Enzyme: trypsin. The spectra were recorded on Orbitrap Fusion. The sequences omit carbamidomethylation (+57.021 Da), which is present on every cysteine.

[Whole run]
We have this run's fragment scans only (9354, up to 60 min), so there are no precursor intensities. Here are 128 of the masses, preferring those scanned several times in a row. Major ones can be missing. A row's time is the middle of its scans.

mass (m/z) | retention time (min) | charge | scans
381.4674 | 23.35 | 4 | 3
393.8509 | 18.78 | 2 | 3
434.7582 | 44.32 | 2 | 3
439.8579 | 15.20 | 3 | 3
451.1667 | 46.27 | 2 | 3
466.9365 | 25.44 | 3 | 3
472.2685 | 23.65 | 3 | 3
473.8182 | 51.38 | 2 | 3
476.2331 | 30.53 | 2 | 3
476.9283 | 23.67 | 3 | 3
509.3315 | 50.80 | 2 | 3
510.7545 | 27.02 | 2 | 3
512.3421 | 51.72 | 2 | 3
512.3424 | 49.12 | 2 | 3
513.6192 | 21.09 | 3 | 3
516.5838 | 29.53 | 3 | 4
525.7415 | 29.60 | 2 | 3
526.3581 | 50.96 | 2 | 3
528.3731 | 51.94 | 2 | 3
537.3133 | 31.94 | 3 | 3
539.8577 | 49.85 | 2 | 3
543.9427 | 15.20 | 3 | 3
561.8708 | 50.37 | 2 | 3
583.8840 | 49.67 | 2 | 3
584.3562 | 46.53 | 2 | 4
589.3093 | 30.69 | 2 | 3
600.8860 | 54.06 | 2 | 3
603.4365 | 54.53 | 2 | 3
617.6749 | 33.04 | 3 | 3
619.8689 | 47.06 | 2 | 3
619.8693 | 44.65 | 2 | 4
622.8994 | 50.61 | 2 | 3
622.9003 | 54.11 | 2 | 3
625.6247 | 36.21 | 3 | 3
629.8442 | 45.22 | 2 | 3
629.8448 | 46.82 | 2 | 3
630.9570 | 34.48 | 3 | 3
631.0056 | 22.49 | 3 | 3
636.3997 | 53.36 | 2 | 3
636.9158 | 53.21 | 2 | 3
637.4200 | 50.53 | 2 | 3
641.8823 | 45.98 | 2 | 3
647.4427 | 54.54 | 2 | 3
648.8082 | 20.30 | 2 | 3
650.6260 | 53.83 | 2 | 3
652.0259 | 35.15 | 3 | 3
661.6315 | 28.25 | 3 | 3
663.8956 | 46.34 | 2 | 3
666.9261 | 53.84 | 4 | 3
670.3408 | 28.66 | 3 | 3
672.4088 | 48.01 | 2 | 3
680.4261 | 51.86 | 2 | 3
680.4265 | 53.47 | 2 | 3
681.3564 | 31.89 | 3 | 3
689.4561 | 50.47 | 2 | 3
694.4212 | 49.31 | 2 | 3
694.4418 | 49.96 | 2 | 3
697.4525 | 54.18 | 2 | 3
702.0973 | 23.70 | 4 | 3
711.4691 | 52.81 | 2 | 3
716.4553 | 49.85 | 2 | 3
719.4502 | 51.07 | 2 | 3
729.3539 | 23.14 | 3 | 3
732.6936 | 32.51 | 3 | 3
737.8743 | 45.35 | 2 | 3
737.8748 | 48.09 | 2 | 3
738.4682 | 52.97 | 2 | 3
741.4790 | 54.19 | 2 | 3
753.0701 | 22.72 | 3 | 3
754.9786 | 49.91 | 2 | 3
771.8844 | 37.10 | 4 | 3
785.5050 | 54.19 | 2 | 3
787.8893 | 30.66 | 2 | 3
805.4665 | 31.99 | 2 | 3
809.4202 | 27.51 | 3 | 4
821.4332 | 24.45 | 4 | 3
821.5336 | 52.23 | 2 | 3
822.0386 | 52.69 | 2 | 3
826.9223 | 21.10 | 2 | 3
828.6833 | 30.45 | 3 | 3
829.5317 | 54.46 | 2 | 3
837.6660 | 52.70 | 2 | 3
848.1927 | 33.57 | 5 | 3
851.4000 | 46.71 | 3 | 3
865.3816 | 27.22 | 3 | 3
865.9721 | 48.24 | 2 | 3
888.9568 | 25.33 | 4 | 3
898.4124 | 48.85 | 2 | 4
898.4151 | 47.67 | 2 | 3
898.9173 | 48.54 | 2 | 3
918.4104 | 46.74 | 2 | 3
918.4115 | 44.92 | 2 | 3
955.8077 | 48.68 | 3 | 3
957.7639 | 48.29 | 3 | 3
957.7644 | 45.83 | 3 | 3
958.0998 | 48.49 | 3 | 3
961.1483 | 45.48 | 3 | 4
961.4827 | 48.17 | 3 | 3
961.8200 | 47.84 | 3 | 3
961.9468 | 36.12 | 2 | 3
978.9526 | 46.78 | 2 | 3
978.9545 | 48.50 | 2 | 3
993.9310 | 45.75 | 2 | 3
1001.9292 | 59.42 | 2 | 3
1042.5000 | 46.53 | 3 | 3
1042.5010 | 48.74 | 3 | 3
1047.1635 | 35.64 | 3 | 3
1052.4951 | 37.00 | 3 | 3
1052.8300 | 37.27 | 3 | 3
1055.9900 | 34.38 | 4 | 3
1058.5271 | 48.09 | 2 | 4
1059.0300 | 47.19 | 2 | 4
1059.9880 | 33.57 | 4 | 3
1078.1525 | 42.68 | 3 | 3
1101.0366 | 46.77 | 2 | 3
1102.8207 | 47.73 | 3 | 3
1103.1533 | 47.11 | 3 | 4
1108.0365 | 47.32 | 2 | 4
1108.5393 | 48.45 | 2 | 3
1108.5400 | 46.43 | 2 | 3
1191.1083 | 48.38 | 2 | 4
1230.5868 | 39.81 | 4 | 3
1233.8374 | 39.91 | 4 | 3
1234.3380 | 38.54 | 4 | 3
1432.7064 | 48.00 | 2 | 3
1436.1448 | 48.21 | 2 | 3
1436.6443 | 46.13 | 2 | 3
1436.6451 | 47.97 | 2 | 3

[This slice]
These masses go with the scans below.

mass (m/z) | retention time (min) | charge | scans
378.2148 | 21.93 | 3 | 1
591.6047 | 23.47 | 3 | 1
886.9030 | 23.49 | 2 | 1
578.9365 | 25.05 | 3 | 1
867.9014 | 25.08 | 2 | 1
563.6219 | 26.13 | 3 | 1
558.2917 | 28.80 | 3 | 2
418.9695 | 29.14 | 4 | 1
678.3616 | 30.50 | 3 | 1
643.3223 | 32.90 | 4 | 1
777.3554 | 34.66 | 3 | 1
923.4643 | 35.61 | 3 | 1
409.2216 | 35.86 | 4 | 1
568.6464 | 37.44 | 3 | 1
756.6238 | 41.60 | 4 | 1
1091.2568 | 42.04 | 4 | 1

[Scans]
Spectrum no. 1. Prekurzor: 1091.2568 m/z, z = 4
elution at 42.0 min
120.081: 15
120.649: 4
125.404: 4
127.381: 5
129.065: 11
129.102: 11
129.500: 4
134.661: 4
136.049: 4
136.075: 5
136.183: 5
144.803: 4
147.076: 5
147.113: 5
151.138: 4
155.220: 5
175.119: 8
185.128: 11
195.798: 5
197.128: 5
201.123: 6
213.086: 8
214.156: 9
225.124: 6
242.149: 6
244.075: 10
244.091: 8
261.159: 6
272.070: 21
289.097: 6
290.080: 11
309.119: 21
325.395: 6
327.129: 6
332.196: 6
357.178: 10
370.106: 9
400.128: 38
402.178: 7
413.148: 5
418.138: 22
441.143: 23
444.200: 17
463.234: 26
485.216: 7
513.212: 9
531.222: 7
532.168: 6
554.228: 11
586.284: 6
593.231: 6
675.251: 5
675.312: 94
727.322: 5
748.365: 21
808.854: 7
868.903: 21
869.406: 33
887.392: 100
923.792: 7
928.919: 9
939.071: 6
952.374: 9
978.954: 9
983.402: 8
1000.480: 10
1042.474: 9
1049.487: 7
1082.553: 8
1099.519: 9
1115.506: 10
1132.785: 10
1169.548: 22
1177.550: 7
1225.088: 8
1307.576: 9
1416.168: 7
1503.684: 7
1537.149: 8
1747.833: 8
Matched peaks: y1 +K 147.11, y4 +GCV 463.23, y6 +PD 675.31, y8 +PD 887.39, y8(2+) 444.20, y9 +I 1000.48, y10 +D 1115.51, y15 1747.83, b2 +EC 290.08, b3 +Q 418.14, b4 +I 531.22, y1-H2O 129.10, b2-H2O 272.07, b3-H2O 400.13, b4-H2O 513.21, int. VP 197.13, int. PD 213.09, int. QI-CO 214.16, int. QI 242.15, int. NE 244.09, int. FL 261.16, int. CQ 289.10, int. LQD 357.18, int. CQI 402.18, int. PFFLQD 748.37, immonium F 120.08, immonium Y 136.08
Sequence: ECQIQLQGNEQRPDAADFNHYVPFFLQDIPDPDGCVK via the M+1 peak
Reliability: 0.85
Competing matches: -

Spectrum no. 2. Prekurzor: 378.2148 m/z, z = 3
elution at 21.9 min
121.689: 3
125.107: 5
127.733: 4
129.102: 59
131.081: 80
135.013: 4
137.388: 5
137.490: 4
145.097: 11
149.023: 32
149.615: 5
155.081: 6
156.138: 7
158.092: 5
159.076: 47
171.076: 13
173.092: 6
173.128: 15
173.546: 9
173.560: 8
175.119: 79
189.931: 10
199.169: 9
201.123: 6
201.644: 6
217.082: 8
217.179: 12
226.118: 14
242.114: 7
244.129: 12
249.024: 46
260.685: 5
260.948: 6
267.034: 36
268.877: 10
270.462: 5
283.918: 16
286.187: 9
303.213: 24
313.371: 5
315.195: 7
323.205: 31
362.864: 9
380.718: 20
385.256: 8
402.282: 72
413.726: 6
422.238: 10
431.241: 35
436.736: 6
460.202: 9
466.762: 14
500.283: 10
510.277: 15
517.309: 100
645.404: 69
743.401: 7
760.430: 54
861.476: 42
Matched peaks: y1 +R 175.12, y2 +K 303.21, y3 +V 402.28, y3(2+) 201.64, y4 +D 517.31, y5 +K 645.40, y5(2+) 323.21, y6 +D 760.43, y6(2+) 380.72, y7 +T 861.48, y7(2+) 431.24, y8(2+) +A 466.76, y9(2+) +S 510.28, b2 +IS 201.12, y1-NH3 158.09, y2-NH3 286.19, y3-NH3 385.26, y4-NH3 500.28, y6-NH3 743.40, y7-H2O(2+) 422.24, a2 173.13, int. SA-CO 131.08, int. AT-CO 145.10, int. AT-H2O 155.08, int. SA 159.08, int. AT 173.09, int. TD 217.08, int. DK 244.13, int. TDKD 460.20
Sequence: ISATDKDVKR
Reliability: 0.99
Competing matches: -

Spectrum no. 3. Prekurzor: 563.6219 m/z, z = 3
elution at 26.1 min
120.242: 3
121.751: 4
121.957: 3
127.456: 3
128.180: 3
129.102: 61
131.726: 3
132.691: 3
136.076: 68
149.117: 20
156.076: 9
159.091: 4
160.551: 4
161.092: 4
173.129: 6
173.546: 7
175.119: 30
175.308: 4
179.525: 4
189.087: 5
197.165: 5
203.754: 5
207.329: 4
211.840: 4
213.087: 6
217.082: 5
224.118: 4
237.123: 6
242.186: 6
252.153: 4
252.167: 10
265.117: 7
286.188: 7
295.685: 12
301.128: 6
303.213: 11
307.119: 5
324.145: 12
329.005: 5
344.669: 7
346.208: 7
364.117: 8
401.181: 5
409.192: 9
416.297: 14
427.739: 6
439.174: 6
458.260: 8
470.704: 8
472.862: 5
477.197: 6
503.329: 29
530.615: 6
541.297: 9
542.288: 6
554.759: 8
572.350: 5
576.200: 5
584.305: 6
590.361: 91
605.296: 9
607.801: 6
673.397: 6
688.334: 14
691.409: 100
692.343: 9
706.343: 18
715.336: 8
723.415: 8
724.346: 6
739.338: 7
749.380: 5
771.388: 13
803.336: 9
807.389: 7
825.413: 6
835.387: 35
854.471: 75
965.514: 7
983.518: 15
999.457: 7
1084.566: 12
Matched peaks: y1 +R 175.12, y2 +K 303.21, y3 +L 416.30, y4 +S 503.33, y4(2+) 252.17, y5 +S 590.36, y5(2+) 295.69, y6 +T 691.41, y6(2+) 346.21, y7 +Y 854.47, y7(2+) 427.74, y8 +E 983.52, y9 +T 1084.57, y12(2+) +SEM(+15.99) 724.35, b2 +KL 242.19, b4 +SE 458.26, b5 +M(+15.99) 605.30, b6 +T 706.34, b7 +E 835.39, y2-NH3 286.19, y5-H2O 572.35, y6-H2O 673.40, y8-H2O 965.51, y12-CH4SO(2+) 692.34, y12-H2O(2+) 715.34, b5-CH4SO 541.30, b6-H2O 688.33, b6-H2O(2+) 344.67, b7-CH4SO 771.39, b7-H2O(2+) 409.19, a7 807.39, p-CH4SO(3+) 542.29, int. TS-CO 161.09, int. TS 189.09, int. SE 217.08, int. YT-CO 237.12, int. YT 265.12, int. SEM(+15.99) 364.12, int. LSEM(+15.99) 477.20, immonium Y 136.08
Sequence: KLSEM(+15.99)TEYTSSLKR
Reliability: 0.99
Competing matches: -

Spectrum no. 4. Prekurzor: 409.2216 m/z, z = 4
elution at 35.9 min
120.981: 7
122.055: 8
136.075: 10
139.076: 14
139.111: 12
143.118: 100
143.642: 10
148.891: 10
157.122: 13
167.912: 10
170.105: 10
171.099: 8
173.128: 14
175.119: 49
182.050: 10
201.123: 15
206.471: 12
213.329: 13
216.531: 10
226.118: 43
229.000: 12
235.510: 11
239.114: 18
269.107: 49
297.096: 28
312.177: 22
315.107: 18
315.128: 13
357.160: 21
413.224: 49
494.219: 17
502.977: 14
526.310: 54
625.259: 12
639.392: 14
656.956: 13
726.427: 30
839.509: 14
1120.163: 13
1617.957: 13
Matched peaks: y1 +R 175.12, y2 +H 312.18, y3 +T 413.22, y4 +L 526.31, y5 +I 639.39, y6 +S 726.43, y7 +L 839.51, a2 143.12, int. LS-CO 173.13, int. LS 201.12, int. PQ 226.12, int. TH 239.11, int. MH 269.11, int. PQM 357.16, int. MHPQ 494.22
Sequence: GLMHPQMLSILTHR
Reliability: 0.99
Competing matches: -

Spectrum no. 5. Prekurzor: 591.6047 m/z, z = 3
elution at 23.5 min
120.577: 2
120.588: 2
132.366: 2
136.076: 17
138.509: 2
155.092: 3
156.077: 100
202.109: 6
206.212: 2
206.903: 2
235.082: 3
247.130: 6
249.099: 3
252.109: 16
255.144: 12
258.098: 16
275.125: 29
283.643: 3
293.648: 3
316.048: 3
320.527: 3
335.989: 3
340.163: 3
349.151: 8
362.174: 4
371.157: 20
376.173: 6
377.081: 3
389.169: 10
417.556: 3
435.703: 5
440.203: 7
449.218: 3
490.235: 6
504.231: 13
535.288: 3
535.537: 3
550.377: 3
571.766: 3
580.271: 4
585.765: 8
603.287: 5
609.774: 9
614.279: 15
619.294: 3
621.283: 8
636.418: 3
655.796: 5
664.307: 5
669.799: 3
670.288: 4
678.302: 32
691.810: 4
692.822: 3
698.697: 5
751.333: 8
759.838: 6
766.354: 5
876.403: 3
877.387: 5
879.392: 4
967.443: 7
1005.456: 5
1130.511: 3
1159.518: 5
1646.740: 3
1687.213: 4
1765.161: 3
Matched peaks: y1 +H 156.08, y2 +V 255.14, y5 +ANY 603.29, y6 +Y 766.35, y9 +HQQ 1159.52, y9(2+) 580.27, y11(2+) +PQ 692.82, b2 +HH 275.13, b3 +N 389.17, b5 +PQ 614.28, b6 +H 751.33, b6(2+) 376.17, b7 +Q 879.39, b7(2+) 440.20, b8(2+) +Q 504.23, b9(2+) +Y 585.77, b10(2+) +A 621.28, b11(2+) +N 678.30, b12(2+) +Y 759.84, y7-NH3 877.39, y8-NH3 1005.46, b3-H2O 371.16, b11-NH3(2+) 669.80, a2 247.13, int. HN 252.11, int. NPQ 340.16, int. YAN 349.15, int. PQHQQ 619.29, immonium Y 136.08
Sequence: HHNPQHQQYANYVH
Reliability: 0.99
Competing matches: -

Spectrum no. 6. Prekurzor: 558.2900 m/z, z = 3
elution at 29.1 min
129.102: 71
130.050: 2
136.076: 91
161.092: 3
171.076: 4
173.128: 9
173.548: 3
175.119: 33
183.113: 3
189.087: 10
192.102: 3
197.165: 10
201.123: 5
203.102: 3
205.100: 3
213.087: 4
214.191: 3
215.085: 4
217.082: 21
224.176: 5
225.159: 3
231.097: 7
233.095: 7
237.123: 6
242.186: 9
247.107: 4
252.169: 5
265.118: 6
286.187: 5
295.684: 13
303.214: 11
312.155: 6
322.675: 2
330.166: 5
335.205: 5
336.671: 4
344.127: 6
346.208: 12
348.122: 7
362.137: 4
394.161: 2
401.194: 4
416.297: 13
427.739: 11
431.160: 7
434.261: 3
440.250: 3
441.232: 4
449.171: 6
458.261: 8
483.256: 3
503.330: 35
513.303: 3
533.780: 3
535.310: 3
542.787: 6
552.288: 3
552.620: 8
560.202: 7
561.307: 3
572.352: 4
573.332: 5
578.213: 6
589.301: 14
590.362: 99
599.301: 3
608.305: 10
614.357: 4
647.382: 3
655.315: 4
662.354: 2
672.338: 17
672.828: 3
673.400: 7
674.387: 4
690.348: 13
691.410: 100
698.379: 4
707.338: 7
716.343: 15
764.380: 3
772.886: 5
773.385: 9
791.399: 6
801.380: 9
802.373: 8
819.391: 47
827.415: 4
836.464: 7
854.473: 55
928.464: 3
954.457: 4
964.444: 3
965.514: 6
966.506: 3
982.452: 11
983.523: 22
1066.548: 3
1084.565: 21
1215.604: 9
Compared with scan 3, this peptide measures about 16.00 Da lighter. Recurring here: scan 3's y5, y5(2+), y6, y6(2+), y7, y7(2+), y8 and y9. Moved by the same mass, divided by the ion's charge: that scan's b5 to 589.30, b6 to 690.35, b7 to 819.39, y12(2+) to 716.34.
Matched peaks: y1 +R 175.12, y2 +K 303.21, y3 +L 416.30, y4 +S 503.33, y4(2+) 252.17, y5 +S 590.36, y5(2+) 295.68, y6 +T 691.41, y6(2+) 346.21, y7 +Y 854.47, y7(2+) 427.74, y8 +E 983.52, y9 +T 1084.57, y9(2+) 542.79, y10 +M 1215.60, y10(2+) 608.31, y11(2+) +E 672.83, y12(2+) +S 716.34, y13(2+) +L 772.89, b2 +KL 242.19, b4 +SE 458.26, b5 +M 589.30, b6 +T 690.35, b7 +E 819.39, b8 +Y 982.45, y2-NH3 286.19, y5-H2O 572.35, y5-NH3 573.33, y6-H2O 673.40, y6-NH3 674.39, y7-H2O 836.46, y8-H2O(2+) 483.26, y9-H2O 1066.55, y9-H2O(2+) 533.78, y10-H2O(2+) 599.30, y12-H2O(2+) 707.34, b2-H2O 224.18, b2-NH3 225.16, b4-H2O 440.25, b4-NH3 441.23, b6-H2O 672.34, b6-H2O(2+) 336.67, b7-H2O 801.38, b7-H2O(2+) 401.19, b8-H2O 964.44, a2 214.19, a5 561.31, a6 662.35, a7 791.40, a8 954.46, p-H2O(3+) 552.29, p-NH3(3+) 552.62, int. TS-CO 161.09, int. TS-H2O 171.08, int. LS-CO 173.13, int. LS-H2O 183.11, int. TS 189.09, int. LS 201.12, int. TE-CO 203.10, int. MT-CO 205.10, int. TE-H2O 213.09, int. MT-H2O 215.09, int. SE 217.08, int. TE 231.10, int. MT 233.10, int. YT-CO 237.12, int. YT-H2O 247.11, int. YT 265.12, int. LSE-H2O 312.16, int. LSE 330.17, int. EMT-H2O 344.13, int. SEM 348.12, int. EMT 362.14, int. TEY 394.16, int. SEMT 449.17, immonium Y 136.08
Sequence: KLSEMTEYTSSLKR
Reliability: 0.99
Competing matches: -

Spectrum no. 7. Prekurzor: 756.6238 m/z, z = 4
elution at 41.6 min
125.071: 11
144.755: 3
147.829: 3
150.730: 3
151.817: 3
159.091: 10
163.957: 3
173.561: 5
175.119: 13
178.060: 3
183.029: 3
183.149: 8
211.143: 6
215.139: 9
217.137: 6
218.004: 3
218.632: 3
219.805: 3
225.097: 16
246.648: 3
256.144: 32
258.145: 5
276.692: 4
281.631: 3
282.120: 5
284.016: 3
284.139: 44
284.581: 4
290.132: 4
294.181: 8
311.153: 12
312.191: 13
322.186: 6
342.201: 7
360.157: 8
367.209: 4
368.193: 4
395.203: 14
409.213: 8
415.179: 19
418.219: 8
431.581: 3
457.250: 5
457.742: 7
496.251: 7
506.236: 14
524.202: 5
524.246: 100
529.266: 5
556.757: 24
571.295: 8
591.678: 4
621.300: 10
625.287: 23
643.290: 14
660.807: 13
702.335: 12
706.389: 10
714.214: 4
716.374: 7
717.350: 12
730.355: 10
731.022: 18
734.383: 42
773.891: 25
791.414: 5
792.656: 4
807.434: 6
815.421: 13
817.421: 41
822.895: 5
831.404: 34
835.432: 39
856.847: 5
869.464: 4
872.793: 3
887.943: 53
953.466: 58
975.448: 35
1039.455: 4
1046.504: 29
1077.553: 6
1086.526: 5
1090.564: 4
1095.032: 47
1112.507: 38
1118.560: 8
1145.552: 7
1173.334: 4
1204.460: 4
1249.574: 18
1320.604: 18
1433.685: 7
Matched peaks: y1 +R 175.12, y4 +NPA 457.25, y5 +N 571.30, y6 +M 702.34, y7 +I 815.42, y8 +C 975.45, y9 +H 1112.51, y9(2+) 556.76, y10 +H 1249.57, y10(2+) 625.29, y11 +A 1320.60, y11(2+) 660.81, y12 +L 1433.69, y12(2+) 717.35, y13(2+) +L 773.89, y14(2+) +D 831.40, y15(2+) +I 887.94, y16(2+) +M 953.47, y17(2+) +W 1046.50, y18(2+) +P 1095.03, y18(3+) 730.36, y19(2+) +T 1145.55, b2 +HS 225.10, b3 +G 282.12, b4 +L 395.20, b5 +E 524.25, b6 +P 621.30, b6(2+) 311.15, b7 +L 734.38, b8 +T 835.43, b8(2+) 418.22, b10 +PW 1118.56, y14-NH3(2+) 822.90, y18-NH3(2+) 1086.53, b5-H2O 506.24, b7-H2O 716.37, b8-H2O 817.42, b8-H2O(2+) 409.21, b9-H2O(2+) 457.74, a4 367.21, a5 496.25, a7 706.39, a8 807.43, a10 1090.56, int. PL-CO 183.15, int. PL 211.14, int. LT 215.14, int. PW-CO 256.14, int. SGL 258.15, int. PW 284.14, int. PLT-H2O 294.18, int. PLT 312.19, int. LAH 322.19, int. IDL 342.20, int. MID 360.16, int. PWM 415.18, int. PWMID 643.29, immonium W 159.09
Sequence: HSGLEPLTPWMIDLLAHHCIMNNPAR
Reliability: 0.99
Competing matches: -

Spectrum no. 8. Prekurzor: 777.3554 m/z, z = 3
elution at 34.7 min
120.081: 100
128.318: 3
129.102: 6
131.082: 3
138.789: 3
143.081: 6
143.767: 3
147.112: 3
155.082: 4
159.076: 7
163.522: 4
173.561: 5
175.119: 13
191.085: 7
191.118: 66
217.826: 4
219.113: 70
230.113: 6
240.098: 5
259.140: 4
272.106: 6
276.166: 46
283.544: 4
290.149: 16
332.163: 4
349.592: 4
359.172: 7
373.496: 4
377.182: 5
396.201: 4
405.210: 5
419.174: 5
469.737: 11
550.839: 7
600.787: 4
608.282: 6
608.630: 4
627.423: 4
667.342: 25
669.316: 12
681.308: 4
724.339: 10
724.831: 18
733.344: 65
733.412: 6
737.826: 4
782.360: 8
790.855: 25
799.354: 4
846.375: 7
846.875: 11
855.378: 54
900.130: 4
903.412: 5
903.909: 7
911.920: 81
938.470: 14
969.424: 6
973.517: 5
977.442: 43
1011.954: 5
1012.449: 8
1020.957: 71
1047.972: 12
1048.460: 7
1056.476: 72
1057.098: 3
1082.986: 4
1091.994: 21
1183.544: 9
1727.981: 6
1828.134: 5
Matched peaks: y1 +R 175.12, y2 +T 276.17, y3 +E 405.21, y5 +YV 667.34, y6 +D 782.36, y7 +R 938.47, y7(2+) 469.74, y9(2+) +FD 600.79, y10(2+) +H 669.32, y11(2+) +Q 733.34, y12(2+) +D 790.86, y13(2+) +E 855.38, y14(2+) +L 911.92, y15(2+) +M 977.44, y16(2+) +S 1020.96, y17(2+) +A 1056.48, y18(2+) +A 1091.99, b2 +FA 219.11, b3 +A 290.15, b4 +S 377.18, y2-NH3 259.14, y9-NH3 1183.54, y11-H2O(2+) 724.34, y11-NH3(2+) 724.83, y13-H2O(2+) 846.38, y14-NH3(2+) 903.41, y16-H2O(2+) 1011.95, y16-NH3(2+) 1012.45, y18-H2O(2+) 1082.99, b4-H2O 359.17, a2 191.12, int. AS-CO 131.08, int. AA 143.08, int. AS 159.08, int. AAS 230.11, int. SML 332.16, immonium F 120.08, y13-H2O(2+) M+1 846.88, y14-NH3(2+) M+1 903.91
Sequence: FAASMLEDQHFDRDYVETR
Reliability: 0.99
Competing matches: -

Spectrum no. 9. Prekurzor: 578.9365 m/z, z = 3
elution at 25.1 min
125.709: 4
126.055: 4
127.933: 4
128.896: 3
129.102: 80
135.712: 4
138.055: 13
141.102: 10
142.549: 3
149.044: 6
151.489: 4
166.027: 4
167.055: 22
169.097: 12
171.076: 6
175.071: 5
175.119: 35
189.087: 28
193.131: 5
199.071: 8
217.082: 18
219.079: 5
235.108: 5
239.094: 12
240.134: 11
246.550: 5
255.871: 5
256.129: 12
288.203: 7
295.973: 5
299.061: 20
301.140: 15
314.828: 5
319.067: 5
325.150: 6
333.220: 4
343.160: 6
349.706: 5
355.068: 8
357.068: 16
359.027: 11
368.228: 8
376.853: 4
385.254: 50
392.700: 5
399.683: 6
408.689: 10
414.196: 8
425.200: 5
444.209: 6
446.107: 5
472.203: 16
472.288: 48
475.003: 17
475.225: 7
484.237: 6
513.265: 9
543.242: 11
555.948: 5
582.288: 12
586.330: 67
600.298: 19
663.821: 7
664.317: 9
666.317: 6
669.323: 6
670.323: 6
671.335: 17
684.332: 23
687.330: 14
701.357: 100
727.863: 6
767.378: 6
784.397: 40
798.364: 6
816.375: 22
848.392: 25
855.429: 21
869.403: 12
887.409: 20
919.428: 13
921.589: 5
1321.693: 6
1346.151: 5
Matched peaks: y1 +R 175.12, y2 +I 288.20, y3 +P 385.25, y3(2+) 193.13, y4 +S 472.29, y5 +N 586.33, y6 +D 701.36, y7 +M(+15.99) 848.39, y8 +A 919.43, b2 +SE 217.08, b5 +KPA 513.27, b6 +S 600.30, b7 +S 687.33, b8 +E 816.38, b8(2+) 408.69, b9 +A 887.41, b9(2+) 444.21, y3-NH3 368.23, y6-NH3 684.33, y7-CH4SO 784.40, y8-CH4SO 855.43, b2-H2O 199.07, b4-NH3 425.20, b6-H2O 582.29, b7-H2O 669.32, b8-H2O 798.36, b8-H2O(2+) 399.68, b9-H2O 869.40, a2 189.09, int. PA-CO 141.10, int. PA 169.10, int. SS 175.07, int. AM(+15.99) 219.08, int. PAS 256.13, int. PASS 343.16, int. PASSE 472.20, int. PASSEA 543.24
Sequence: SEKPASSEAM(+15.99)DNSPIR
Reliability: 0.99
Competing matches: -

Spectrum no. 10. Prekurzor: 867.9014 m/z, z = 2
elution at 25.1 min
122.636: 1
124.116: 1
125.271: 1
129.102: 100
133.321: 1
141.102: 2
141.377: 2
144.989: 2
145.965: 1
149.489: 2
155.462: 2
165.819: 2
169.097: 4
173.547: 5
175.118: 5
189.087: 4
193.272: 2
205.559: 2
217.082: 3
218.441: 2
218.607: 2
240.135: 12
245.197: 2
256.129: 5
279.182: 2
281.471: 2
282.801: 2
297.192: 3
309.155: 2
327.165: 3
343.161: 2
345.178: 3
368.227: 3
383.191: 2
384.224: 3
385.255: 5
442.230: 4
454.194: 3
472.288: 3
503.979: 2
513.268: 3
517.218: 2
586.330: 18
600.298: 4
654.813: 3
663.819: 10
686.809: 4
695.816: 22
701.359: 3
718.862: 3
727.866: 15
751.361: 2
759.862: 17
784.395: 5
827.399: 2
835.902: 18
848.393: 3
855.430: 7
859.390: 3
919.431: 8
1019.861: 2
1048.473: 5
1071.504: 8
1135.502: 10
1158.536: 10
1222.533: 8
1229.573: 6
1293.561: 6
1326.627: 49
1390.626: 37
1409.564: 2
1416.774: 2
The same neutral mass as scan 9, in a different charge state and at about the same time. Shared peaks include that scan's b6, y1, y3, y4, y5, y6, y7 and y8.
Matched peaks: y1 +R 175.12, y3 +PI 385.26, y4 +S 472.29, y5 +N 586.33, y6 +D 701.36, y7 +M(+15.99) 848.39, y8 +A 919.43, y9 +E 1048.47, y10 +S 1135.50, y11 +S 1222.53, y12 +A 1293.56, y13 +P 1390.63, y13(2+) 695.82, y14(2+) +K 759.86, b2 +SE 217.08, b3 +K 345.18, b4 +P 442.23, b5 +A 513.27, b6 +S 600.30, y3-NH3 368.23, y7-CH4SO 784.40, y8-CH4SO 855.43, y10-CH4SO 1071.50, y11-CH4SO 1158.54, y12-CH4SO 1229.57, y13-CH4SO 1326.63, y13-CH4SO(2+) 663.82, y13-H2O(2+) 686.81, y14-CH4SO(2+) 727.87, b3-H2O 327.17, a2 189.09, p-CH4SO(2+) 835.90, p-NH3(2+) 859.39, int. PAS 256.13, int. KPA 297.19, int. PASS 343.16, int. KPAS 384.22
Sequence: SEKPASSEAM(+15.99)DNSPIR
Reliability: 0.99
Competing matches: -

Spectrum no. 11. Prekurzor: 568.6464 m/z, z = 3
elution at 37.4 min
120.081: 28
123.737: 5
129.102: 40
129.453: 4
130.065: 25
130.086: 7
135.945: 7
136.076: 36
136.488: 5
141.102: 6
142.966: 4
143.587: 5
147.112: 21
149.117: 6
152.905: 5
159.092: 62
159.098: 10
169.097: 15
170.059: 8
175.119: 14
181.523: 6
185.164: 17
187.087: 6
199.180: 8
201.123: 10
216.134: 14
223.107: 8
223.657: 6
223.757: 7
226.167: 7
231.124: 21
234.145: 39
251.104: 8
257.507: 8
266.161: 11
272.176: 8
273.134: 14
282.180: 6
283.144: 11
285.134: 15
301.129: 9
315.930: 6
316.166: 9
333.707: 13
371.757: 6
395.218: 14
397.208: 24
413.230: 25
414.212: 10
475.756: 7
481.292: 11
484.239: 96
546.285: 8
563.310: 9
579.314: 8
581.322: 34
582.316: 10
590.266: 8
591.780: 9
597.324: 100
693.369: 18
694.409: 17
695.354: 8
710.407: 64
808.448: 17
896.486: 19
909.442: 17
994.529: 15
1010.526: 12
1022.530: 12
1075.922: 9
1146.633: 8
Matched peaks: y1 +K 147.11, y2 +S 234.15, y3 +Y 397.21, y4 +S 484.24, y5 +I 597.32, y6 +L 710.41, y7 +W 896.49, y8 +N 1010.53, b2 +KH 266.16, b3 +F 413.23, b5 +PA 581.32, b6 +I 694.41, b7 +N 808.45, b8 +W 994.53, y1-H2O 129.10, y1-NH3 130.09, y2-H2O 216.13, y5-H2O 579.31, b3-H2O 395.22, b5-H2O 563.31, int. PA-CO 141.10, int. PA 169.10, int. IS 201.12, int. SY-CO 223.11, int. SY 251.10, int. NW-CO 273.13, int. PAI 282.18, int. HF 285.13, int. NW 301.13, int. FPA 316.17, int. INW 414.21, immonium F 120.08, immonium Y 136.08, immonium W 159.09
Sequence: KHFPAINWLISYSK
Reliability: 0.99
Competing matches: -

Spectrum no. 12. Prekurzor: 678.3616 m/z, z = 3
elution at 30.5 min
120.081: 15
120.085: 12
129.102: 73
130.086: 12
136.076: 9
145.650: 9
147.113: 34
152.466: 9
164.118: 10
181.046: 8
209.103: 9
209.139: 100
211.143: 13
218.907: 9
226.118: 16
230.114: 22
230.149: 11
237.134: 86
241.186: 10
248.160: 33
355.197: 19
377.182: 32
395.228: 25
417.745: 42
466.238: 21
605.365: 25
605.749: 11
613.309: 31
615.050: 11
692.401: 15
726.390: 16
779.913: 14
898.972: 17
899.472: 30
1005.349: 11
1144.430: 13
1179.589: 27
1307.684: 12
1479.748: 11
Matched peaks: y1 +K 147.11, y2 +T 248.16, y3 +F 395.23, y5 +PL 605.37, y6 +S 692.40, y10 1179.59, y11 +K 1307.68, y15(2+) 898.97, b2 +HV 237.13, b4 +TQ 466.24, b5 +F 613.31, b6 +I 726.39, y1-H2O 129.10, y1-NH3 130.09, y2-H2O 230.15, a2 209.14, int. PL 211.14, int. TQ 230.11, int. TQF 377.18, immonium F 120.08, y15(2+) M+1 899.47
Sequence: HVTQFIKDEDKSPLFTK
Reliability: 0.99
Competing matches: -

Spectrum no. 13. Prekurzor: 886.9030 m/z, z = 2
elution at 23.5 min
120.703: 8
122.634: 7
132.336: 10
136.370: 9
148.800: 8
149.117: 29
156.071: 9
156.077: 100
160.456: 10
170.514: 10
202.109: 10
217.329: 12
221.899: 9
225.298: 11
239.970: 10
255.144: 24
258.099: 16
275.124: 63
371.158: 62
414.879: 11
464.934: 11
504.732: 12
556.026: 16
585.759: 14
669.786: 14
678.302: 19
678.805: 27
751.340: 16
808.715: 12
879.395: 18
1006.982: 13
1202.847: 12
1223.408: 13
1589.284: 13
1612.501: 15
Same neutral mass as scan 5, at another charge and at about the same time. Recurring here: that scan's b2, b6, b7, b9(2+), b11(2+), y1 and y2.
Matched peaks: y1 +H 156.08, y2 +V 255.14, b2 +HH 275.12, b6 751.34, b7 +Q 879.40, b9(2+) +QY 585.76, b11(2+) +AN 678.30, b3-H2O 371.16, b11-NH3(2+) 669.79, b11(2+) M+1 678.81
Sequence: HHNPQHQQYANYVH
Reliability: 0.99
Competing matches: -

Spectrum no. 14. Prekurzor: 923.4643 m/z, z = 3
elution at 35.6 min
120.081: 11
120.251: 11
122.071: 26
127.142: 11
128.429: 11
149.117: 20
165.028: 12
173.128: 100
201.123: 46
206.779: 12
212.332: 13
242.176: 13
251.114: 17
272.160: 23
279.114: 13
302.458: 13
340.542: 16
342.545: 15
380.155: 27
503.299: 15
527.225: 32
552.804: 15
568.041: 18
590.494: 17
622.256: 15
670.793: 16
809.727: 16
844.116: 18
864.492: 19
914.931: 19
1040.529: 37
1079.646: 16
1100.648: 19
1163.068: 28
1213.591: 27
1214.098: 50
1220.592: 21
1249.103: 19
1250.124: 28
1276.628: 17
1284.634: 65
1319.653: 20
Matched peaks: y7 864.49, y18(2+) 1040.53, y20(2+) +NM 1163.07, y21(2+) +T 1213.59, y22(2+) +A 1249.10, y23(2+) +A 1284.63, b2 +TV 201.12, b3 +A 272.16, a2 173.13, immonium F 120.08, y21(2+) M+1 1214.10
Sequence: TVAATNMNETSSRSHAVFTIVFTQR
Reliability: 0.90
Competing matches: -

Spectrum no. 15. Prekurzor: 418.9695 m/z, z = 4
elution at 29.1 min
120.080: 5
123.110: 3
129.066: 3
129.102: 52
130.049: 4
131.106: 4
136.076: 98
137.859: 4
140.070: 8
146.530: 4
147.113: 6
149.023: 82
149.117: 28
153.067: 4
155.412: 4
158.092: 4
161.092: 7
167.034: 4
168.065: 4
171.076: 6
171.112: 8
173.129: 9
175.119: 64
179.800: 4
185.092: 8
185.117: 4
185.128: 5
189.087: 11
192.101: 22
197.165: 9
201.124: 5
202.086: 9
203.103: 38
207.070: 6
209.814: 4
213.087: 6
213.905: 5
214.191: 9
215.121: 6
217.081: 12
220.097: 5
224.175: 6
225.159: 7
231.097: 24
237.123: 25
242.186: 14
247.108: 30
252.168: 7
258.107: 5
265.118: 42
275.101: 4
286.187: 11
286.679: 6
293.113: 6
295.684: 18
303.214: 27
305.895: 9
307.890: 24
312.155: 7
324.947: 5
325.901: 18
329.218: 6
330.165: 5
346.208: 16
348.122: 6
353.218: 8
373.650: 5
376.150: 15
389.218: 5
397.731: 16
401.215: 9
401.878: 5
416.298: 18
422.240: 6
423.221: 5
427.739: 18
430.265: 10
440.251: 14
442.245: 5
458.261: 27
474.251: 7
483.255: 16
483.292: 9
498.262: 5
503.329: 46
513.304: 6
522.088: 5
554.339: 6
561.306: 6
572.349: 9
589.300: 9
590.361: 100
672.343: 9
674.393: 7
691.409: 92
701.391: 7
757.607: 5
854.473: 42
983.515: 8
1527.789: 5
The same neutral mass as scan 6, at another charge and at about the same time. Recurring here: scan 6's y4(2+), y5, y5(2+), y6, y6(2+), y7, y7(2+) and y8.
Matched peaks: y1 +R 175.12, y2 +K 303.21, y3 +L 416.30, y4 +S 503.33, y4(2+) 252.17, y5 +S 590.36, y5(2+) 295.68, y6 +T 691.41, y6(2+) 346.21, y7 +Y 854.47, y7(2+) 427.74, y8 +E 983.52, b2 +KL 242.19, b3 +S 329.22, b4 +E 458.26, b5 +M 589.30, y1-NH3 158.09, y2-NH3 286.19, y5-H2O 572.35, y5-H2O(2+) 286.68, y8-H2O(2+) 483.26, b2-H2O 224.18, b2-NH3 225.16, b4-H2O 440.25, b6-H2O 672.34, a2 214.19, a4 430.27, a5 561.31, int. TS-CO 161.09, int. TS-H2O 171.08, int. LS-CO 173.13, int. TS 189.09, int. LS 201.12, int. TE-CO 203.10, int. TE-H2O 213.09, int. SE 217.08, int. TE 231.10, int. YT-CO 237.12, int. YT-H2O 247.11, int. YT 265.12, int. EY-H2O 275.10, int. EY 293.11, int. LSE-H2O 312.16, int. LSE 330.17, int. SEM 348.12, immonium Y 136.08
Sequence: KLSEMTEYTSSLKR
Reliability: 0.99
Competing matches: -

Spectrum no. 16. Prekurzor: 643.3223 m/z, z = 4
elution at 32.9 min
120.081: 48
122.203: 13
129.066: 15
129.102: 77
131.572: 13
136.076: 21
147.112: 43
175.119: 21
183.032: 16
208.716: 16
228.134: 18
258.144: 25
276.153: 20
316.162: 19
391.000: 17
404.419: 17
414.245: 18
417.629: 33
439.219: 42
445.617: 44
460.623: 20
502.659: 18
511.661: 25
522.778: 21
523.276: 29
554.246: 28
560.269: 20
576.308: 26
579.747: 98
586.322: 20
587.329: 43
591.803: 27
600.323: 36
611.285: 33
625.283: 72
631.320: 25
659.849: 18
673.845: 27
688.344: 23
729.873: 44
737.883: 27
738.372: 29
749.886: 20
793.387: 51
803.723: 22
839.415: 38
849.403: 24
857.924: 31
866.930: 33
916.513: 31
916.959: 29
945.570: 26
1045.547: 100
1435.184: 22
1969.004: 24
Matched peaks: y1 +K 147.11, y2 +E 276.15, y3 +Y 439.22, y4 +D 554.25, y5 +A 625.28, y6 +I 738.37, y7 +T 839.42, b9(2+) 600.32, b11(2+) +FQ 737.88, b14(2+) +QET 916.96, y1-H2O 129.10, y2-H2O 258.14, b7-H2O 916.51, b8-NH3 1045.55, b8-H2O(2+) 522.78, b8-NH3(2+) 523.28, b9-NH3(2+) 591.80, b13-NH3(2+) 857.92, immonium F 120.08, immonium Y 136.08
Sequence: KFRPELYQHFQQETIADYEK
Reliability: 0.99
Competing matches: -

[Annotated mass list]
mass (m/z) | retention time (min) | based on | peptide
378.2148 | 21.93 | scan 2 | ISATDKDVKR
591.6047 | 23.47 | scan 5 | HHNPQHQQYANYVH
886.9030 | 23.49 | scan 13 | HHNPQHQQYANYVH
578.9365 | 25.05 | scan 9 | SEKPASSEAM(+15.99)DNSPIR
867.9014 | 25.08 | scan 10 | SEKPASSEAM(+15.99)DNSPIR
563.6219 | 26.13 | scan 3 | KLSEM(+15.99)TEYTSSLKR
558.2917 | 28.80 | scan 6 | KLSEMTEYTSSLKR
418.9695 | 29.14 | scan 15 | KLSEMTEYTSSLKR
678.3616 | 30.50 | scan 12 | HVTQFIKDEDKSPLFTK
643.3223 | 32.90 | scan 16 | KFRPELYQHFQQETIADYEK
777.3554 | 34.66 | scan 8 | FAASMLEDQHFDRDYVETR
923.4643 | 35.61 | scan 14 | TVAATNMNETSSRSHAVFTIVFTQR
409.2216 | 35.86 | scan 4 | GLMHPQMLSILTHR
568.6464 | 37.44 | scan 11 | KHFPAINWLISYSK
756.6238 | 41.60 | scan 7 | HSGLEPLTPWMIDLLAHHCIMNNPAR
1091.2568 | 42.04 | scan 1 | ECQIQLQGNEQRPDAADFNHYVPFFLQDIPDPDGCVK via the M+1 peak